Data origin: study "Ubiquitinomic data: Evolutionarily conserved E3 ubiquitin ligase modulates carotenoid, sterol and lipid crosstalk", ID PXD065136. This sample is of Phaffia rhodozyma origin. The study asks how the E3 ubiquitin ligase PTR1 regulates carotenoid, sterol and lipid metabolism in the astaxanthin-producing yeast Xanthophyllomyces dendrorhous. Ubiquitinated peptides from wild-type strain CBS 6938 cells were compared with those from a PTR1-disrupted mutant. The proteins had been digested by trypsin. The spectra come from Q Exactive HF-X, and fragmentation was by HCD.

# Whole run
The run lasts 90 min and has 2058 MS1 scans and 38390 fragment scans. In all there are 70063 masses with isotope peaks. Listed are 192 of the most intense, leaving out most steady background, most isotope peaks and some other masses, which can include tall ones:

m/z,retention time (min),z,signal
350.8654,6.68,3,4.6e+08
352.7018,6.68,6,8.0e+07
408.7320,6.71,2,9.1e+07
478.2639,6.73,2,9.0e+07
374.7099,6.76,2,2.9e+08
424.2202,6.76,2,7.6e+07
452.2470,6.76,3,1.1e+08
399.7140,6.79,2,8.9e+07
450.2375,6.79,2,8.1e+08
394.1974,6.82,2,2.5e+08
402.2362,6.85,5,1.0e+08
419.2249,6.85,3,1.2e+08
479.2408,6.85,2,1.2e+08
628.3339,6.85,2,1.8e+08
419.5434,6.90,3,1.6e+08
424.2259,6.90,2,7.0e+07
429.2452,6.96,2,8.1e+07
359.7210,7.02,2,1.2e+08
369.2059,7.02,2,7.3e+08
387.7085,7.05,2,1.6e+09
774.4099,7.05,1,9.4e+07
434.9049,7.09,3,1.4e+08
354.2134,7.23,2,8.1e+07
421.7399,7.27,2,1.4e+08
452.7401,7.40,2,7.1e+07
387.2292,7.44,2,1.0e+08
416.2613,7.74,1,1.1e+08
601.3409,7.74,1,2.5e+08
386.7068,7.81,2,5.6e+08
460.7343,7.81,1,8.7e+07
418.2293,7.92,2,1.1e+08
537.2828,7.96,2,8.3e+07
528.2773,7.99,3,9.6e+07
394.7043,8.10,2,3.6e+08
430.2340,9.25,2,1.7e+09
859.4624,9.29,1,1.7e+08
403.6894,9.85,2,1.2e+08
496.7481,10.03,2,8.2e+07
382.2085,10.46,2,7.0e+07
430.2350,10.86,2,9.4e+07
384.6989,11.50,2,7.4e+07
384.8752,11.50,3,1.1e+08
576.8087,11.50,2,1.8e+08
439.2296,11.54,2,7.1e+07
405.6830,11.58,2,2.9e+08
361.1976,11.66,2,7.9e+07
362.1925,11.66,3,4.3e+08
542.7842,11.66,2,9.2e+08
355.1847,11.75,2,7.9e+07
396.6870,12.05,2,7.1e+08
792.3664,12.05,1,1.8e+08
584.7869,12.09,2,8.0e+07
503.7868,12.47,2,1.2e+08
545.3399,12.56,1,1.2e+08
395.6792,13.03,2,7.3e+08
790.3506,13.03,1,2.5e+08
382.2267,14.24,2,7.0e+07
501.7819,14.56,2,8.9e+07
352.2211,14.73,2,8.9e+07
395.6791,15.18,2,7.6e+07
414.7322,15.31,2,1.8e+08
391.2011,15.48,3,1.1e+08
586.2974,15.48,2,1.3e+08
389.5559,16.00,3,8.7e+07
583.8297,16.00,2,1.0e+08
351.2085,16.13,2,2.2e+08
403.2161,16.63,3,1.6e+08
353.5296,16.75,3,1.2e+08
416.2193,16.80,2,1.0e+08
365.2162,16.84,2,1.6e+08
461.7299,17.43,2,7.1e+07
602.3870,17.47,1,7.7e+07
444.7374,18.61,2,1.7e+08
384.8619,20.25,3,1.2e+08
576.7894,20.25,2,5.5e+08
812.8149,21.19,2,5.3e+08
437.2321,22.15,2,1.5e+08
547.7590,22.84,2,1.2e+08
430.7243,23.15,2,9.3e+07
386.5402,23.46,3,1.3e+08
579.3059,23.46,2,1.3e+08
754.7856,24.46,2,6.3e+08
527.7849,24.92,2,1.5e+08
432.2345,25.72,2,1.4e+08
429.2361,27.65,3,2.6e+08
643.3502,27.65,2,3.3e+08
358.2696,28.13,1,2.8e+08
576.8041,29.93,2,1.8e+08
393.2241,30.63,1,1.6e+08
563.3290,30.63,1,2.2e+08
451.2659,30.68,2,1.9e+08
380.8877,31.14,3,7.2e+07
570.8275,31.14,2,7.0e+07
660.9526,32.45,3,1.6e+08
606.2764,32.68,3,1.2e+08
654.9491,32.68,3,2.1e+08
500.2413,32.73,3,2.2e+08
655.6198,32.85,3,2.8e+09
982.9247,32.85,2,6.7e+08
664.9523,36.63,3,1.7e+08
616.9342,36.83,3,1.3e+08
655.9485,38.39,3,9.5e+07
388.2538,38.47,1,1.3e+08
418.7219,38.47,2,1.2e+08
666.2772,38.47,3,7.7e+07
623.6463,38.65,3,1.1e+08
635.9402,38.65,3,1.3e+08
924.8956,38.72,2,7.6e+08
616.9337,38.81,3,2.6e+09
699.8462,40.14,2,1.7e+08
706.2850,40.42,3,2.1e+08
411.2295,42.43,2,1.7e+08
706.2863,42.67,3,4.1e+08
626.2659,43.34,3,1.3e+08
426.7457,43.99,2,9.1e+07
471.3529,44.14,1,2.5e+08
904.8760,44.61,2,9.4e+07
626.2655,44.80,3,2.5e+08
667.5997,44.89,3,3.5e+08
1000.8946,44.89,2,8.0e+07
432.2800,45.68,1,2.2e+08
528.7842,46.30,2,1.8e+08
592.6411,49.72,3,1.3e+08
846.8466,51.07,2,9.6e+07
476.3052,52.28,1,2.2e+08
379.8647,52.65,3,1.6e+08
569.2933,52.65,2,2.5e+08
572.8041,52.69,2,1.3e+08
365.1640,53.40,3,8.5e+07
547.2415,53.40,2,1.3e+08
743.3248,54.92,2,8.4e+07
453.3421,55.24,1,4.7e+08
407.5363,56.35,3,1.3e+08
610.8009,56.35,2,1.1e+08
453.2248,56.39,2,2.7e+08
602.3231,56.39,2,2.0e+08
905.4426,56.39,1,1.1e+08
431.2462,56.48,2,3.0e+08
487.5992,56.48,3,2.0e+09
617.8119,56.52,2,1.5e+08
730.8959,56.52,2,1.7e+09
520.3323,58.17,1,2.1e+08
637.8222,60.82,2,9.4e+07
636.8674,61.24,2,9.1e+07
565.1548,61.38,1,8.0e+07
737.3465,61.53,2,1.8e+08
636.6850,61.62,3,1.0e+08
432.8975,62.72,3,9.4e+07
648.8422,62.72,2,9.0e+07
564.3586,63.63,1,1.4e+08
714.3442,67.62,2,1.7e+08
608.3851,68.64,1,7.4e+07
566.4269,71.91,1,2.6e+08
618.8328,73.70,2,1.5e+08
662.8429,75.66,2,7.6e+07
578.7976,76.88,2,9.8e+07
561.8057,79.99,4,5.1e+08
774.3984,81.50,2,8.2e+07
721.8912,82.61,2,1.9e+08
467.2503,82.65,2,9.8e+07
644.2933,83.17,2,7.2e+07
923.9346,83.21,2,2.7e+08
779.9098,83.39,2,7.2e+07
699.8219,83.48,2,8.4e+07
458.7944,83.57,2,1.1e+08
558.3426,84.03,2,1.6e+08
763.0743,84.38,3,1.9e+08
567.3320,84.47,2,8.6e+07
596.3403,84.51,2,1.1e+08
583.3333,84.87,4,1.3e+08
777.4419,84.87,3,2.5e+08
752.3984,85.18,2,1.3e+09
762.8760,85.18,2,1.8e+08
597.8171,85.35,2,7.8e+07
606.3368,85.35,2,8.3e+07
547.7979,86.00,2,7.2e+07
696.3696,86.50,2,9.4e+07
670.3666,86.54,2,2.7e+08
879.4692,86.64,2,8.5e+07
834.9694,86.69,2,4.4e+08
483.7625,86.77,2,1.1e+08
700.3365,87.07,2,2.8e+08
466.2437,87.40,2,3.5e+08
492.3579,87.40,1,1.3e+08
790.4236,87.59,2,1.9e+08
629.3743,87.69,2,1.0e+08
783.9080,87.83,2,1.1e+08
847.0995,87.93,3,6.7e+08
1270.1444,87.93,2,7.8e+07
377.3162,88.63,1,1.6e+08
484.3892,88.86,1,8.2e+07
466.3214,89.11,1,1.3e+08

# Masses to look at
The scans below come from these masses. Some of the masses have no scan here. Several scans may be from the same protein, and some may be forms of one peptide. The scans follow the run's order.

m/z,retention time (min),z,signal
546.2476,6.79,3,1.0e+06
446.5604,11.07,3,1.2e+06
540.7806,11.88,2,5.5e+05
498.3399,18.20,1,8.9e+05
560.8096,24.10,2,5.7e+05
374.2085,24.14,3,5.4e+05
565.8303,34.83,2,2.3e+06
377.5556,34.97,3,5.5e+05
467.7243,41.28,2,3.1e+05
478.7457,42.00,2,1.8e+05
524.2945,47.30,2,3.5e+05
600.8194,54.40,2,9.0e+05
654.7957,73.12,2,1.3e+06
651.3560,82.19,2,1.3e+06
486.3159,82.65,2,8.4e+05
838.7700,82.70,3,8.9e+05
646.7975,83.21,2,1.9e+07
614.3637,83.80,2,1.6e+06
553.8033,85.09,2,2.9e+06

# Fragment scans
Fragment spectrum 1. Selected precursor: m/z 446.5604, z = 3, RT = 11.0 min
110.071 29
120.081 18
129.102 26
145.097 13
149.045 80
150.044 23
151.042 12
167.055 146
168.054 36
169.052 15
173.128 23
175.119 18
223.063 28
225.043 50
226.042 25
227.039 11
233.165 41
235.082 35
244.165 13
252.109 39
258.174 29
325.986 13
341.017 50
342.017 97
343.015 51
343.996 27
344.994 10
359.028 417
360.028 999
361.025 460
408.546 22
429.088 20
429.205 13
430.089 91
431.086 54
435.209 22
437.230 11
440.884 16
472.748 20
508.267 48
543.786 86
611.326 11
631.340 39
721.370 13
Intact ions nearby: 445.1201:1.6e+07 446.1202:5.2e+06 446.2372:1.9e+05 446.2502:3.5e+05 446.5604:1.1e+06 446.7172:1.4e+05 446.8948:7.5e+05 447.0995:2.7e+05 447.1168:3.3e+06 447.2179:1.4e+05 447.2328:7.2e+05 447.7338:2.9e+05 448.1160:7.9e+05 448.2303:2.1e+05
Assignment: NHAAAGGEDALRR
ID confidence: 0.90
Competing matches: none in contention
What each peak is: {"110.071": "imm. H", "175.119": "y1", "235.082": "b2-NH3", "252.109": "b2", "258.174": "y4++", "408.546": "y12+++", "437.230": "y8++", "440.884": "precursor-NH3+++", "472.748": "y9++", "508.267": "y10++", "543.786": "y11++"}

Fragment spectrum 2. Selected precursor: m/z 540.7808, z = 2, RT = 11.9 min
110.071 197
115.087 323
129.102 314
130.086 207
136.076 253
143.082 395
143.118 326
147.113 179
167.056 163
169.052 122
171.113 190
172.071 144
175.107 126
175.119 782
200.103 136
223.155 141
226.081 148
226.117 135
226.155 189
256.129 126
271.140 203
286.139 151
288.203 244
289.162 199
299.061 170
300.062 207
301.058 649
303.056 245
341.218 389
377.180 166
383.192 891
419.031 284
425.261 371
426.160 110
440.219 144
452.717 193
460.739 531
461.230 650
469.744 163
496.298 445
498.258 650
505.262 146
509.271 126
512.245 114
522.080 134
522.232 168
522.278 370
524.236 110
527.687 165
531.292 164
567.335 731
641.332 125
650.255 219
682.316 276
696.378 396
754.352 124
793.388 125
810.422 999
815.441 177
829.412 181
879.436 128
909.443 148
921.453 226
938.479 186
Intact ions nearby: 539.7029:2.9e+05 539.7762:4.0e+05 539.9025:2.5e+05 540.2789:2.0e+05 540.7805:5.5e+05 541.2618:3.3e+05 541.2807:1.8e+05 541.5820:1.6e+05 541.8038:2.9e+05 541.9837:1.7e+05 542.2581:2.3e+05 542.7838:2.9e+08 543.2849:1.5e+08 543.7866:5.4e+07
Assignment: AAQNEAAHLR
ID confidence: 0.99
Competing matches: none in contention
What each peak is: {"110.071": "imm. H", "115.087": "a2", "143.082": "b2", "175.119": "y1", "200.103": "int(AQ)", "271.140": "b3", "288.203": "y2", "425.261": "y3", "460.739": "y8-H2O++", "461.230": "y8-NH3++", "469.744": "y8++", "496.298": "y4", "505.262": "y9++", "567.335": "y5", "696.378": "y6", "793.388": "y7-NH3", "810.422": "y7", "921.453": "y8-NH3", "938.479": "y8"}

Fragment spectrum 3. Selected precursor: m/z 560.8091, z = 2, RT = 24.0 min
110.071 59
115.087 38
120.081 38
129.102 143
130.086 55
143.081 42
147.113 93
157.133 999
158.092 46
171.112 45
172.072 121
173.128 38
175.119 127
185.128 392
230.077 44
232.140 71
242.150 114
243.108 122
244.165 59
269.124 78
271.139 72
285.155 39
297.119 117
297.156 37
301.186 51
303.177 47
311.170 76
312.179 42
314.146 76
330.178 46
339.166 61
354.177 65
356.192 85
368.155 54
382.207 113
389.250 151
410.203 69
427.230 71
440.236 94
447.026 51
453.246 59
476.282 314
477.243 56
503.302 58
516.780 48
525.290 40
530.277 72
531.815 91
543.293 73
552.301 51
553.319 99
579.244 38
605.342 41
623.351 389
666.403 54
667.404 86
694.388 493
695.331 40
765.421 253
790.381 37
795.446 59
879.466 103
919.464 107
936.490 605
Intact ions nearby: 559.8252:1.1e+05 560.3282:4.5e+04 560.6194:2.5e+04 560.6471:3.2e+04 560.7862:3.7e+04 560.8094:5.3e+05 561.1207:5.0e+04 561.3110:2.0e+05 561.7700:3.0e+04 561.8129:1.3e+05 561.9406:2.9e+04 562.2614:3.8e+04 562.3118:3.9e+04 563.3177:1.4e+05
Assignment: ALGNAAFSK[GG]K
ID confidence: 0.99
Competing matches: none in contention
What each peak is: {"115.087": "int(AA-CO)", "120.081": "imm. F", "129.102": "y1-H2O", "130.086": "y1-NH3", "143.081": "int(AA)", "147.113": "y1", "157.133": "a2", "171.112": "int(LG)", "172.072": "int(GN)", "185.128": "b2", "242.150": "b3", "243.108": "int(GNA)", "285.155": "int(LGN)", "314.146": "int(GNAA)", "330.178": "int(SK[GG])", "339.166": "b4-NH3", "356.192": "b4", "389.250": "y2", "410.203": "b5-NH3", "427.230": "b5", "440.236": "y7++", "476.282": "y3", "477.243": "int(FSK[GG])", "516.780": "y9-NH3++", "525.290": "y9++", "552.301": "precursor-NH3++", "605.342": "y4-H2O", "623.351": "y4", "694.388": "y5", "765.421": "y6", "879.466": "y7", "919.464": "y8-NH3", "936.490": "y8"}

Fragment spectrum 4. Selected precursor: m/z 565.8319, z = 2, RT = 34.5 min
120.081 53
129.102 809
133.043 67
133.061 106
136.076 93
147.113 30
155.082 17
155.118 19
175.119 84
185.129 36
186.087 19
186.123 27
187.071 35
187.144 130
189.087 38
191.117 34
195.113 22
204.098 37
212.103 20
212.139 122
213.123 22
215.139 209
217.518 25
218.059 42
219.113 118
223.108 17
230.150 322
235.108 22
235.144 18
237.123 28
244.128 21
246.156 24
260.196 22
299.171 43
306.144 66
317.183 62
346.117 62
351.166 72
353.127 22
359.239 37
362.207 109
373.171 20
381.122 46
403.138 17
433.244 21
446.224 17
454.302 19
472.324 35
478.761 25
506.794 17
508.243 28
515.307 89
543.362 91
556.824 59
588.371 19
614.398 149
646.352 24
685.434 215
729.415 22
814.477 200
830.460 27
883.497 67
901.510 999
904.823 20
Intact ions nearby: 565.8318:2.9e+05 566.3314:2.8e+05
Assignment: TKSEAAALLAR
ID confidence: 0.99
Competing matches: none in contention
What each peak is: {"175.119": "y1", "185.129": "int(AL)", "212.139": "b2-H2O", "213.123": "b2-NH3", "230.150": "b2", "246.156": "y2", "299.171": "b3-H2O", "317.183": "b3", "359.239": "y3", "446.224": "b4", "472.324": "y4", "506.794": "y10-NH3++", "515.307": "y10++", "543.362": "y5", "556.824": "precursor-H2O++", "614.398": "y6", "685.434": "y7", "814.477": "y8", "883.497": "y9-H2O", "901.510": "y9"}

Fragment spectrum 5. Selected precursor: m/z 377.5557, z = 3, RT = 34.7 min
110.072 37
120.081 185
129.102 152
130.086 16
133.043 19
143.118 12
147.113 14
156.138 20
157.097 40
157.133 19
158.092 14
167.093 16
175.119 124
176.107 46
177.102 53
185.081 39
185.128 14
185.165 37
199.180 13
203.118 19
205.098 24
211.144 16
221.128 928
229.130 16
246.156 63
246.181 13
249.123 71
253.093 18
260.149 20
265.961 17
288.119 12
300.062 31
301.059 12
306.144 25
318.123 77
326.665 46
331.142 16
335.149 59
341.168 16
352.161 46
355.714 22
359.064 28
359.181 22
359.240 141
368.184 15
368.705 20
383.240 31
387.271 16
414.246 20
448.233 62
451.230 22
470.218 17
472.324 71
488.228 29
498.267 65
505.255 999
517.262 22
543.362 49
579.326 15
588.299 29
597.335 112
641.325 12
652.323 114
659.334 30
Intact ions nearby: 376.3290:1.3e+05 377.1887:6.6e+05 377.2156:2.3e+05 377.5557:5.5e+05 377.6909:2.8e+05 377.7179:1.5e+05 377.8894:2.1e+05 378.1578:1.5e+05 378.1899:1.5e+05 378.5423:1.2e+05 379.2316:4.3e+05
Same neutral mass as scan 4, in a different charge state and at about the same time. The peaks in common include that scan's y1, y2, y3, y4 and y5.
Assignment: TKSEAAALLAR
ID confidence: 0.90
Competing matches: none in contention
What each peak is: {"158.092": "y1-NH3", "175.119": "y1", "229.130": "y2-NH3", "246.156": "y2", "359.240": "y3", "472.324": "y4", "517.262": "b5", "543.362": "y5", "588.299": "b6", "641.325": "b7-H2O", "659.334": "b7"}

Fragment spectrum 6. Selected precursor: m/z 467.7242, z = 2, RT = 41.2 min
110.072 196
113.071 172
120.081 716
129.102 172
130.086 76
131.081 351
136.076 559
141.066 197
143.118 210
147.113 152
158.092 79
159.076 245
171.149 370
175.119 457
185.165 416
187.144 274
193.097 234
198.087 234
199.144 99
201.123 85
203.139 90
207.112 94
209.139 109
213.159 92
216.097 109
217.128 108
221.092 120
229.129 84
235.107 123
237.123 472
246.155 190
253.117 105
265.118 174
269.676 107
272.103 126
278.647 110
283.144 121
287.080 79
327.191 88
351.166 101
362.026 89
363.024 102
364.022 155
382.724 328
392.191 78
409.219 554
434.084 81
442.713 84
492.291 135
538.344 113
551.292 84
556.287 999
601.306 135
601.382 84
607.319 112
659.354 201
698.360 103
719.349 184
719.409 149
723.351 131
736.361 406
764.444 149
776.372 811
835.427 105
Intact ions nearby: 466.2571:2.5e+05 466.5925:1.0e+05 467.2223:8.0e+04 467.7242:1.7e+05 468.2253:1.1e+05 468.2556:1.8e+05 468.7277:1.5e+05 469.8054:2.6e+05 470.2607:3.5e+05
Assignment: GTGYFYAR
ID confidence: 0.99
Competing matches: none in contention
What each peak is: {"120.081": "imm. F", "131.081": "a2", "136.076": "imm. Y", "141.066": "b2-H2O", "158.092": "y1-NH3", "159.076": "b2", "175.119": "y1", "193.097": "int(GY-CO)", "198.087": "b3-H2O", "207.112": "int(YA-CO)", "216.097": "b3", "221.092": "int(GY)", "229.129": "y2-NH3", "235.107": "int(YA)", "246.155": "y2", "278.647": "y4++", "392.191": "y3-NH3", "409.219": "y3", "556.287": "y4", "719.349": "y5", "776.372": "y6"}
Probably mixed in: VVEDFVAR, charge 2, m/z 467.75; its peaks: b2 199.144, y4 492.291, y5 607.319, y6 736.361, y7 835.427

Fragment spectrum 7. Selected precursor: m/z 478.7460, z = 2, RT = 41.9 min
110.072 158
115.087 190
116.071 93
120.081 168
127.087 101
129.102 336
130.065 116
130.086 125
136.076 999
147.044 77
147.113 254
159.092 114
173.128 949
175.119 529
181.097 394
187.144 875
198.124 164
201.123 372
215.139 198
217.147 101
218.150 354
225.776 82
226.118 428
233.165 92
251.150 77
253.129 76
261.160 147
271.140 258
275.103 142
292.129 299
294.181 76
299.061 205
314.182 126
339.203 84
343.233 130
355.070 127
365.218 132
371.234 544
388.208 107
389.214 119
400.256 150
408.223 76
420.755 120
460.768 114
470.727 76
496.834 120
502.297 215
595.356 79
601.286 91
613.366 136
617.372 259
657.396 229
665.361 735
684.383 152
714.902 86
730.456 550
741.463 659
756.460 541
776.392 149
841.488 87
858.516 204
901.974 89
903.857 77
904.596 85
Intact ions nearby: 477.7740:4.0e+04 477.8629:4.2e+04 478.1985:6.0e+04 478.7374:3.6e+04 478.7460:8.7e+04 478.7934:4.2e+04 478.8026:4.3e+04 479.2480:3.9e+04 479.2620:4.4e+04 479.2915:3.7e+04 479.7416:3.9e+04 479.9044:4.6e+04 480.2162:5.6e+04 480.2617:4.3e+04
Assignment: YQYLVDR
ID confidence: 0.98
Competing matches: none in contention
What each peak is: {"136.076": "imm. Y", "175.119": "y1", "275.103": "b2-NH3", "292.129": "b2", "388.208": "y6-H2O++", "389.214": "y3", "502.297": "y4", "665.361": "y5", "776.392": "y6-NH3"}
Probably mixed in: TVVGSIGPVK, charge 2, m/z 478.79; its peaks: y1 147.113, b2 201.123, y3 343.233, y4 400.256, y7 657.396, y8 756.460

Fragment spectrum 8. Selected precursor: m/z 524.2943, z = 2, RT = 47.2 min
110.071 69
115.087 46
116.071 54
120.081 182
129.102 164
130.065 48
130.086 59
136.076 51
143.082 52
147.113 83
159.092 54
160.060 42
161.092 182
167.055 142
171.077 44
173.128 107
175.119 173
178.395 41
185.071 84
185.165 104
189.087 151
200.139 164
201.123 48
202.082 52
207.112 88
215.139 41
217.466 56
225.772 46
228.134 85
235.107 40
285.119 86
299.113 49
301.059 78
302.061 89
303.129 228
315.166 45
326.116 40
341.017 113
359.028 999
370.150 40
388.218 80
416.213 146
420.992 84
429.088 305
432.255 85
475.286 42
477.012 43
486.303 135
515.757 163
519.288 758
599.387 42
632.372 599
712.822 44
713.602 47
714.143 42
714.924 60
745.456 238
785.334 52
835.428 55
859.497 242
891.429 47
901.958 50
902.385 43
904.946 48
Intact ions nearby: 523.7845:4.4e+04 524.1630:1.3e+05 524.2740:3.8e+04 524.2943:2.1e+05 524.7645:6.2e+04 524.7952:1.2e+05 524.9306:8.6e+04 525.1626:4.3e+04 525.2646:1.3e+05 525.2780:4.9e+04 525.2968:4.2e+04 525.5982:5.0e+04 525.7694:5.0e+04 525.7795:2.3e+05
Assignment: TSNLISSGLR
ID confidence: 0.99
Competing matches: none in contention
What each peak is: {"161.092": "a2", "171.077": "b2-H2O", "175.119": "y1", "189.087": "b2", "285.119": "b3-H2O", "303.129": "b3", "315.166": "int(SNL)", "388.218": "a4", "416.213": "b4", "432.255": "y4", "519.288": "y5", "632.372": "y6", "745.456": "y7", "859.497": "y8"}

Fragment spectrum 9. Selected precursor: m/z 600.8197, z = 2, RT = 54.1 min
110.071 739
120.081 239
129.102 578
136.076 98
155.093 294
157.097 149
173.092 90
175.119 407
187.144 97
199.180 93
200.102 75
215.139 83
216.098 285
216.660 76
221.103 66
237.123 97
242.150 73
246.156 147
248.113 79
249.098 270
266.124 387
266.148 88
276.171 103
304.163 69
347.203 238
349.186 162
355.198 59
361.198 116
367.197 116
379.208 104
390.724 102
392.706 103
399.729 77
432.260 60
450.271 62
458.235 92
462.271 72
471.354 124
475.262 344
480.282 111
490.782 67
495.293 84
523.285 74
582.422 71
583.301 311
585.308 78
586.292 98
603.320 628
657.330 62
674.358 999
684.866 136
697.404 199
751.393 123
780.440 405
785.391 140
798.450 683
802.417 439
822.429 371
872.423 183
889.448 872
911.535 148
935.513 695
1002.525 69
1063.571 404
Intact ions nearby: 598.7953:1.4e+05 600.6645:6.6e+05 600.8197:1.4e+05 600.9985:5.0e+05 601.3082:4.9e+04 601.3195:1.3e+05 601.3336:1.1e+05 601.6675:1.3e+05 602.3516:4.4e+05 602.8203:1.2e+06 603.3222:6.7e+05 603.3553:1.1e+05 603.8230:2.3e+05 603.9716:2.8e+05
Assignment: HQIANAMLFR
ID confidence: 0.99
Competing matches: none in contention
What each peak is: {"110.071": "imm. H", "120.081": "imm. F", "175.119": "y1", "248.113": "b2-H2O", "249.098": "b2-NH3", "266.124": "b2", "361.198": "b3-H2O", "379.208": "b3", "751.393": "y6", "822.429": "y7", "935.513": "y8", "1063.571": "y9"}
Probably mixed in: VGFKPPATISQAQQTAR, charge 3, m/z 600.66; its peaks: b2 157.097, y2 246.156, b3 304.163, y3 347.203, b4 432.260, y4 475.262, y5 603.320, y6 674.358, b7 697.404, b8 798.450, y7 802.417, y8 889.448, b9 911.535, y9 1002.525

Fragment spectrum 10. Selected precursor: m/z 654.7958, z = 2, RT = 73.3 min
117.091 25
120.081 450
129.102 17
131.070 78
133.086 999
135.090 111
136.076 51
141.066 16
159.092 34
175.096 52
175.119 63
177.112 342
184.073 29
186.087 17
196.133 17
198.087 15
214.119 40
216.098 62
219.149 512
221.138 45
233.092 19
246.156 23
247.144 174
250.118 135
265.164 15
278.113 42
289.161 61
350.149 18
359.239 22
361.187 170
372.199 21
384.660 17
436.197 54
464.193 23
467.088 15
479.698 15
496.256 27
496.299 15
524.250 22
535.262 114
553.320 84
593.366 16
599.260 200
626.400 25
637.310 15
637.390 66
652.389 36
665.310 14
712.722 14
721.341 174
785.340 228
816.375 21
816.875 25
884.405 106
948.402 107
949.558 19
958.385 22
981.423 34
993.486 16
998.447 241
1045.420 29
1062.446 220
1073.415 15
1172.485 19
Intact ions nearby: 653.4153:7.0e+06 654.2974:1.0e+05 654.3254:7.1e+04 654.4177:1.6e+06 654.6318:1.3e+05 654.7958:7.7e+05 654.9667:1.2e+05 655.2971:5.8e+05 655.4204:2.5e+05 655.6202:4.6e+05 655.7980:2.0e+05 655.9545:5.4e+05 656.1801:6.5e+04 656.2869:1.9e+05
Assignment: FVNYWYM[Oxidation]GGR
ID confidence: 0.99
Competing matches: none in contention
What each peak is: {"120.081": "imm. F", "136.076": "imm. Y", "159.092": "imm. W", "175.119": "y1", "214.119": "int(VN)", "219.149": "a2", "247.144": "b2", "250.118": "int(NY-CO)", "278.113": "int(NY)", "289.161": "y3", "350.149": "int(YW)", "361.187": "b3", "372.199": "y4-CH4SO", "384.660": "y6-NH3++", "436.197": "y4", "464.193": "int(NYW)", "496.256": "a4", "524.250": "b4", "535.262": "y5-CH4SO", "599.260": "y5", "721.341": "y6-CH4SO", "785.340": "y6", "884.405": "y7-CH4SO", "948.402": "y7", "998.447": "y8-CH4SO", "1045.420": "y8-NH3", "1062.446": "y8"}
Probably mixed in: GGAGSGGGSC[Carbamidomethyl]YGC[Carbamidomethyl]GQVGHLAR, charge 3, m/z 655.62; its peaks: b3 186.087, y2 246.156, y3 359.239, y4 496.299, y5 553.320, y6 652.389

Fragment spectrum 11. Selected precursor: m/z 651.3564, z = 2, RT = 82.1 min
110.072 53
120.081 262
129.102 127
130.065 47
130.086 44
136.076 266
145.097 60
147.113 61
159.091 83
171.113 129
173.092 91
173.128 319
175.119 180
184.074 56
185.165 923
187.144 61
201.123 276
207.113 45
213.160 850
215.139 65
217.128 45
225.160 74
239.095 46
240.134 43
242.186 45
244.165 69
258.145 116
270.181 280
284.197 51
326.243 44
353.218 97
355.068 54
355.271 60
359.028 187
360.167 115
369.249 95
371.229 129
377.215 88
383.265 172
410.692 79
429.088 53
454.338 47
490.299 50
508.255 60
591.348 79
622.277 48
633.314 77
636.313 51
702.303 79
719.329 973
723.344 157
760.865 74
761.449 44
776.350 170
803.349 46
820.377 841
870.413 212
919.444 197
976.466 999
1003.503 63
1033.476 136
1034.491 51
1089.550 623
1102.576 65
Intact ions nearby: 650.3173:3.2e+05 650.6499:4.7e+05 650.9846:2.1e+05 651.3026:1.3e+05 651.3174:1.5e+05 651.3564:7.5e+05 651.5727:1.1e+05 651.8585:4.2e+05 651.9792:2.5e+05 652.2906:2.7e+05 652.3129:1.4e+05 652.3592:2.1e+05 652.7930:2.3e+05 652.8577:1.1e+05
Assignment: LVIGVTPTC[Carbamidomethyl]WR
ID confidence: 0.99
Competing matches: none in contention
What each peak is: {"159.091": "imm. W", "171.113": "int(IG)", "173.128": "int(VT-CO)", "175.119": "y1", "185.165": "a2", "201.123": "int(VT)", "213.160": "b2", "240.134": "int(GVT-H2O)", "258.145": "int(GVT)", "270.181": "int(VIG)", "326.243": "b3", "355.271": "a4", "360.167": "y5++", "369.249": "int(VIGV)", "371.229": "int(IGVT)", "383.265": "b4", "410.692": "y6++", "622.277": "y4", "702.303": "y5-NH3", "719.329": "y5", "803.349": "y6-NH3", "820.377": "y6", "919.444": "y7", "976.466": "y8", "1089.550": "y9"}

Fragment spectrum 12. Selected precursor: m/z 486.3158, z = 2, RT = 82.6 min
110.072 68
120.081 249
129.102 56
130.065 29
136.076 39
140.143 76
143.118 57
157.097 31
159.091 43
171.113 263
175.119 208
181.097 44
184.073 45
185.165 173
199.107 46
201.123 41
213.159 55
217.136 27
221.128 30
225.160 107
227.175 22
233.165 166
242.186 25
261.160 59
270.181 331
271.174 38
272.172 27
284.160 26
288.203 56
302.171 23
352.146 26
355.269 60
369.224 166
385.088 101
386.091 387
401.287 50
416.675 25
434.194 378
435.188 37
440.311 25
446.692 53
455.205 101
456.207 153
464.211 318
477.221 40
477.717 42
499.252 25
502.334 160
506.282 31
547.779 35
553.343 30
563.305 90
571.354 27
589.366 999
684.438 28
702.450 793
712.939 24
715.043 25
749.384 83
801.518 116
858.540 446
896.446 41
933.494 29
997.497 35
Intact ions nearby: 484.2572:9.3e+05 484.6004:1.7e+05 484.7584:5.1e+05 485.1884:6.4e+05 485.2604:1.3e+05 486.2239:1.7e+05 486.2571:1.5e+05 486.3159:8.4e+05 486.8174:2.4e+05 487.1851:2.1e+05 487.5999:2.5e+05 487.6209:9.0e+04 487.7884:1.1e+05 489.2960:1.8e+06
Assignment: LGVISTILR
ID confidence: 0.99
Competing matches: none in contention
What each peak is: {"129.102": "int(GV-CO)", "143.118": "a2", "157.097": "int(GV)", "171.113": "b2", "175.119": "y1", "185.165": "int(VI-CO)", "201.123": "int(IS)", "213.159": "int(VI)", "227.175": "int(IL)", "242.186": "a3", "270.181": "b3", "271.174": "y2-NH3", "284.160": "int(IST-H2O)", "288.203": "y2", "302.171": "int(IST)", "401.287": "y3", "502.334": "y4", "589.366": "y5", "702.450": "y6", "801.518": "y7", "858.540": "y8"}

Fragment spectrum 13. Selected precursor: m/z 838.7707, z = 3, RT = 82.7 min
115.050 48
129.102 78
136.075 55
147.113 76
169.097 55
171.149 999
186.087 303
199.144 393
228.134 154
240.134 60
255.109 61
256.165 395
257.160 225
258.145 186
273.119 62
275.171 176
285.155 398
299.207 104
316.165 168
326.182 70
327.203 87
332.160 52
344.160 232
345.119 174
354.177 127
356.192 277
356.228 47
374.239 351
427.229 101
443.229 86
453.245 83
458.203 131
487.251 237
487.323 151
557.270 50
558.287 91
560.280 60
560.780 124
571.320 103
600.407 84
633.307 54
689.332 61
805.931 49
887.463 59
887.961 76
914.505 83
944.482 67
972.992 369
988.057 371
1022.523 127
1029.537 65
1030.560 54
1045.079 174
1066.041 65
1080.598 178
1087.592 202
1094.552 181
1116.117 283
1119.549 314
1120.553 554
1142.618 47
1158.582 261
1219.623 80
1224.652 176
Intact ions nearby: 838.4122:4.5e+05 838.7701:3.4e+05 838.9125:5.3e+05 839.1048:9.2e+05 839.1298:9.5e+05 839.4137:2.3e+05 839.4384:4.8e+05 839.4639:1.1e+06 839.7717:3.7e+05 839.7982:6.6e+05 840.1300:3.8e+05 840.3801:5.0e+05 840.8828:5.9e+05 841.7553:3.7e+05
Assignment: VVGAGSVGNYC[Carbamidomethyl]LLHGGC[Carbamidomethyl]NVLIVQK
ID confidence: 0.99
Competing matches: none in contention
What each peak is: {"115.050": "int(GG)", "129.102": "y1-H2O", "136.075": "imm. Y", "147.113": "y1", "171.149": "a2", "186.087": "int(GAG)", "199.144": "b2", "228.134": "int(VQ)", "256.165": "b3", "257.160": "y2-H2O", "258.145": "y2-NH3", "273.119": "int(GAGS)", "275.171": "y2", "285.155": "int(VGAG)", "299.207": "a4", "327.203": "b4", "356.228": "y3-H2O", "374.239": "y3", "453.245": "b6-H2O", "487.323": "y4", "600.407": "y5", "805.931": "y14++", "887.463": "y15++", "887.961": "y15++ 13C", "944.482": "y16++", "972.992": "y17++", "1022.523": "y18++", "1066.041": "y19++", "1087.592": "y10", "1094.552": "y20++", "1158.582": "y22++", "1224.652": "y11"}

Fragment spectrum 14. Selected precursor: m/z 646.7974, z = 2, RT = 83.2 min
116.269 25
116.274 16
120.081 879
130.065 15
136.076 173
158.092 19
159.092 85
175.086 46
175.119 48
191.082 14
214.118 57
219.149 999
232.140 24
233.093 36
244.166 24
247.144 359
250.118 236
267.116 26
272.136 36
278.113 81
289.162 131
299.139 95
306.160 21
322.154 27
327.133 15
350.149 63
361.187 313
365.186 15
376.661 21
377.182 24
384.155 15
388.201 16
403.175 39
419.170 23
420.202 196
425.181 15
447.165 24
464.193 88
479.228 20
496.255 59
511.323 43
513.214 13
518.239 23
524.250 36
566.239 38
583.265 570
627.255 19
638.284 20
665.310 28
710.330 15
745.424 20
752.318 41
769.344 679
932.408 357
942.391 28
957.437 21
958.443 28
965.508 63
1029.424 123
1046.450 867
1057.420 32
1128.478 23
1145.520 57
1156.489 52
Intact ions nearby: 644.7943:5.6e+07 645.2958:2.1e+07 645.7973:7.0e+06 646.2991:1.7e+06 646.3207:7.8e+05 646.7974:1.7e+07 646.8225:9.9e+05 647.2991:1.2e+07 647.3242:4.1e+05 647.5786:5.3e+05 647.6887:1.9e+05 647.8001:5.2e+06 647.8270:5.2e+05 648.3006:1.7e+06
Relative to scan 10, this peptide measures about 16.00 Da lighter. The peaks in common include that scan's b2, b3, b4, y1 and y3. Shifted by that mass: scan 10's y4 to 420.202, y5 to 583.265, y6 to 769.344, y7 to 932.408, y8 to 1046.450.
Assignment: FVNYWYMGGR
ID confidence: 0.99
Competing matches: none in contention
What each peak is: {"120.081": "imm. F", "136.076": "imm. Y", "158.092": "y1-NH3", "159.092": "imm. W", "175.119": "y1", "214.118": "int(VN)", "219.149": "a2", "232.140": "y2", "247.144": "b2", "250.118": "int(NY-CO)", "272.136": "y3-NH3", "278.113": "int(NY)", "289.162": "y3", "322.154": "int(YW-CO)", "350.149": "int(YW)", "361.187": "b3", "376.661": "y6-NH3++", "377.182": "int(VNY)", "403.175": "y4-NH3", "420.202": "y4", "464.193": "int(NYW)", "496.255": "a4", "513.214": "int(YWY)", "524.250": "b4", "566.239": "y5-NH3", "583.265": "y5", "627.255": "int(NYWY)", "638.284": "precursor-NH3++", "710.330": "b5", "752.318": "y6-NH3", "769.344": "y6", "932.408": "y7", "1029.424": "y8-NH3", "1046.450": "y8", "1145.520": "y9"}

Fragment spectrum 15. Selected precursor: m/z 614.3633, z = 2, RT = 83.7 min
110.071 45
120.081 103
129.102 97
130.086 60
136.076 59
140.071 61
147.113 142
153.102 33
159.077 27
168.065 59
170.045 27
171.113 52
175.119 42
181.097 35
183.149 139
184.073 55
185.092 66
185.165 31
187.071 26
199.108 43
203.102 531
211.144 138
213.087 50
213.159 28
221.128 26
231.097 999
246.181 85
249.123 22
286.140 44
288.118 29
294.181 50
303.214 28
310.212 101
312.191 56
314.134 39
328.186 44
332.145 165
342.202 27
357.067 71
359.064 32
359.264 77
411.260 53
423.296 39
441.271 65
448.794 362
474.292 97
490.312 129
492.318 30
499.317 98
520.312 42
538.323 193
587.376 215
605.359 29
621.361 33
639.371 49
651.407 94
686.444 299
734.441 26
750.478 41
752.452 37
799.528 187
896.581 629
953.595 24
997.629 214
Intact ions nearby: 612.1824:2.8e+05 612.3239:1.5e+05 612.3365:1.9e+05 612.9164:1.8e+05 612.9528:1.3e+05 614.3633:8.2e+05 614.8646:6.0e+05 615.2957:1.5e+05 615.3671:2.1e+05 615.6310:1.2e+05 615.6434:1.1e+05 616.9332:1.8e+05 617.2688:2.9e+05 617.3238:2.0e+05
Assignment: TETPLVIDIVK
ID confidence: 0.99
Competing matches: none in contention
What each peak is: {"129.102": "y1-H2O", "130.086": "y1-NH3", "147.113": "y1", "171.113": "int(TP-CO)", "181.097": "int(TP-H2O)", "183.149": "int(PL-CO)", "185.165": "int(LV-CO)", "199.108": "int(TP)", "203.102": "a2", "211.144": "int(PL)", "213.087": "b2-H2O", "213.159": "int(LV)", "231.097": "b2", "246.181": "y2", "294.181": "int(TPL-H2O)", "310.212": "int(PLV)", "312.191": "int(TPL)", "314.134": "b3-H2O", "328.186": "int(VID)", "332.145": "b3", "342.202": "int(IDI)", "359.264": "y3", "411.260": "int(TPLV)", "423.296": "int(PLVI)", "441.271": "int(LVID)", "448.794": "y8++", "474.292": "y4", "490.312": "y9-H2O++", "499.317": "y9++", "538.323": "int(PLVID)", "587.376": "y5", "605.359": "precursor-H2O++", "651.407": "int(PLVIDI)", "686.444": "y6", "799.528": "y7", "896.581": "y8", "997.629": "y9"}

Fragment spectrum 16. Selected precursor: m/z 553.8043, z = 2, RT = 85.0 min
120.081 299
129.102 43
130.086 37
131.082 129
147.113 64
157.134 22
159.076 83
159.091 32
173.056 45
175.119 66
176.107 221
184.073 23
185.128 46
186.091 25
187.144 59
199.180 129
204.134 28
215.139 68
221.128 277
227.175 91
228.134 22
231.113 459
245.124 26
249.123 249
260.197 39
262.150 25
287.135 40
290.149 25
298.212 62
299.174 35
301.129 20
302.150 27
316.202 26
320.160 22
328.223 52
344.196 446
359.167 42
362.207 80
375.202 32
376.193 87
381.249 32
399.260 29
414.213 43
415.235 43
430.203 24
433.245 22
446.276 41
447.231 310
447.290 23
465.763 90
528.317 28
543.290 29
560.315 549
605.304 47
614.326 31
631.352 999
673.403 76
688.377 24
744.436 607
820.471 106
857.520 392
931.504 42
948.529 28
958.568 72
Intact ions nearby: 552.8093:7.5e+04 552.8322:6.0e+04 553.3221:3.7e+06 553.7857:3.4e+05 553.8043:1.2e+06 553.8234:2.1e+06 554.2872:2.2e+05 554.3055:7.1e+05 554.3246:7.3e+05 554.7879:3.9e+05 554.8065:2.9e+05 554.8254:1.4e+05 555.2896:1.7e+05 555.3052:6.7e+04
Assignment: SAQFINWLK
ID confidence: 0.99
Competing matches: none in contention
What each peak is: {"120.081": "imm. F", "129.102": "y1-H2O", "130.086": "y1-NH3", "131.082": "a2", "147.113": "y1", "159.076": "b2", "159.091": "imm. W", "260.197": "y2", "287.135": "b3", "375.202": "int(FIN)", "414.213": "int(INW)", "446.276": "y3", "543.290": "y4-NH3", "560.315": "y4", "673.403": "y5", "820.471": "y6", "931.504": "y7-NH3", "948.529": "y7"}

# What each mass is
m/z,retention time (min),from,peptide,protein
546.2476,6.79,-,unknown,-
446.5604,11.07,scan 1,NHAAAGGEDALRR,Mitochondrial pyruvate carrier (A0A0F7SFE7)
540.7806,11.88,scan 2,AAQNEAAHLR,Mitochondrial pyruvate carrier (A0A0F7SFE7)
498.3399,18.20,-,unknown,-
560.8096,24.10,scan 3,ALGNAAFSK[GG]K,Molecular co-chaperone STI1 (A0A0F7SZ19)
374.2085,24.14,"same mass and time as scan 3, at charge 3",ALGNAAFSK[GG]K,Molecular co-chaperone STI1 (A0A0F7SZ19)
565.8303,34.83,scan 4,TKSEAAALLAR,Mitochondrial pyruvate carrier (A0A0F7SFE7)
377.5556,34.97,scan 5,TKSEAAALLAR,Mitochondrial pyruvate carrier (A0A0F7SFE7)
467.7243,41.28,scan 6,GTGYFYAR,"Zuotin and related molecular chaperones (DnaJ superfamily), contains DNA-binding domains (A0A0F7SHX4)"
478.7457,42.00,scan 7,YQYLVDR,chitin deacetylase (A0A0F7SG52)
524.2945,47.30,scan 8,TSNLISSGLR,deoxyhypusine synthase (A0A0F7SW95)
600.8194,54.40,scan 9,HQIANAMLFR,deoxyhypusine synthase (A0A0F7SW95)
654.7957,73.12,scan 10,FVNYWYM[Oxidation]GGR,Mitochondrial pyruvate carrier (A0A0F7SFE7)
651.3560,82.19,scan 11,LVIGVTPTC[Carbamidomethyl]WR,chitin deacetylase (A0A0F7SG52)
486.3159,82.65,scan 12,LGVISTILR,"Zuotin and related molecular chaperones (DnaJ superfamily), contains DNA-binding domains (A0A0F7SHX4)"
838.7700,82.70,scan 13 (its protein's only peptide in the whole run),VVGAGSVGNYC[Carbamidomethyl]LLHGGC[Carbamidomethyl]NVLIVQK,UspA (A0A0F7ST98) (rests on one peptide)
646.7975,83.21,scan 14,FVNYWYMGGR,Mitochondrial pyruvate carrier (A0A0F7SFE7)
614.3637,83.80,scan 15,TETPLVIDIVK,deoxyhypusine synthase (A0A0F7SW95)
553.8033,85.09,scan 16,SAQFINWLK,Mitochondrial pyruvate carrier (A0A0F7SFE7)

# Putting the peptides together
- Scans 1, 2, 4, 5, 10, 14 and 16: 5 peptides of Mitochondrial pyruvate carrier (A0A0F7SFE7, Phaffia rhodozyma). These scans cover residues 2-10, 94-103, 147-156, 177-187 and 202-214 of its 259 residues.
- Scans 6 and 12: 2 peptides of Zuotin and related molecular chaperones (DnaJ superfamily), contains DNA-binding domains (A0A0F7SHX4, Phaffia rhodozyma). These scans cover residues 977-985 and 1006-1013 of its 1186 residues.
- Scans 7 and 11: 2 peptides of chitin deacetylase (A0A0F7SG52, Phaffia rhodozyma). These scans cover residues 156-162 and 259-269 of its 469 residues.
- Scans 8, 9 and 15: 3 peptides of deoxyhypusine synthase (A0A0F7SW95, Phaffia rhodozyma). These scans cover residues 110-119, 260-270 and 297-306 of its 378 residues.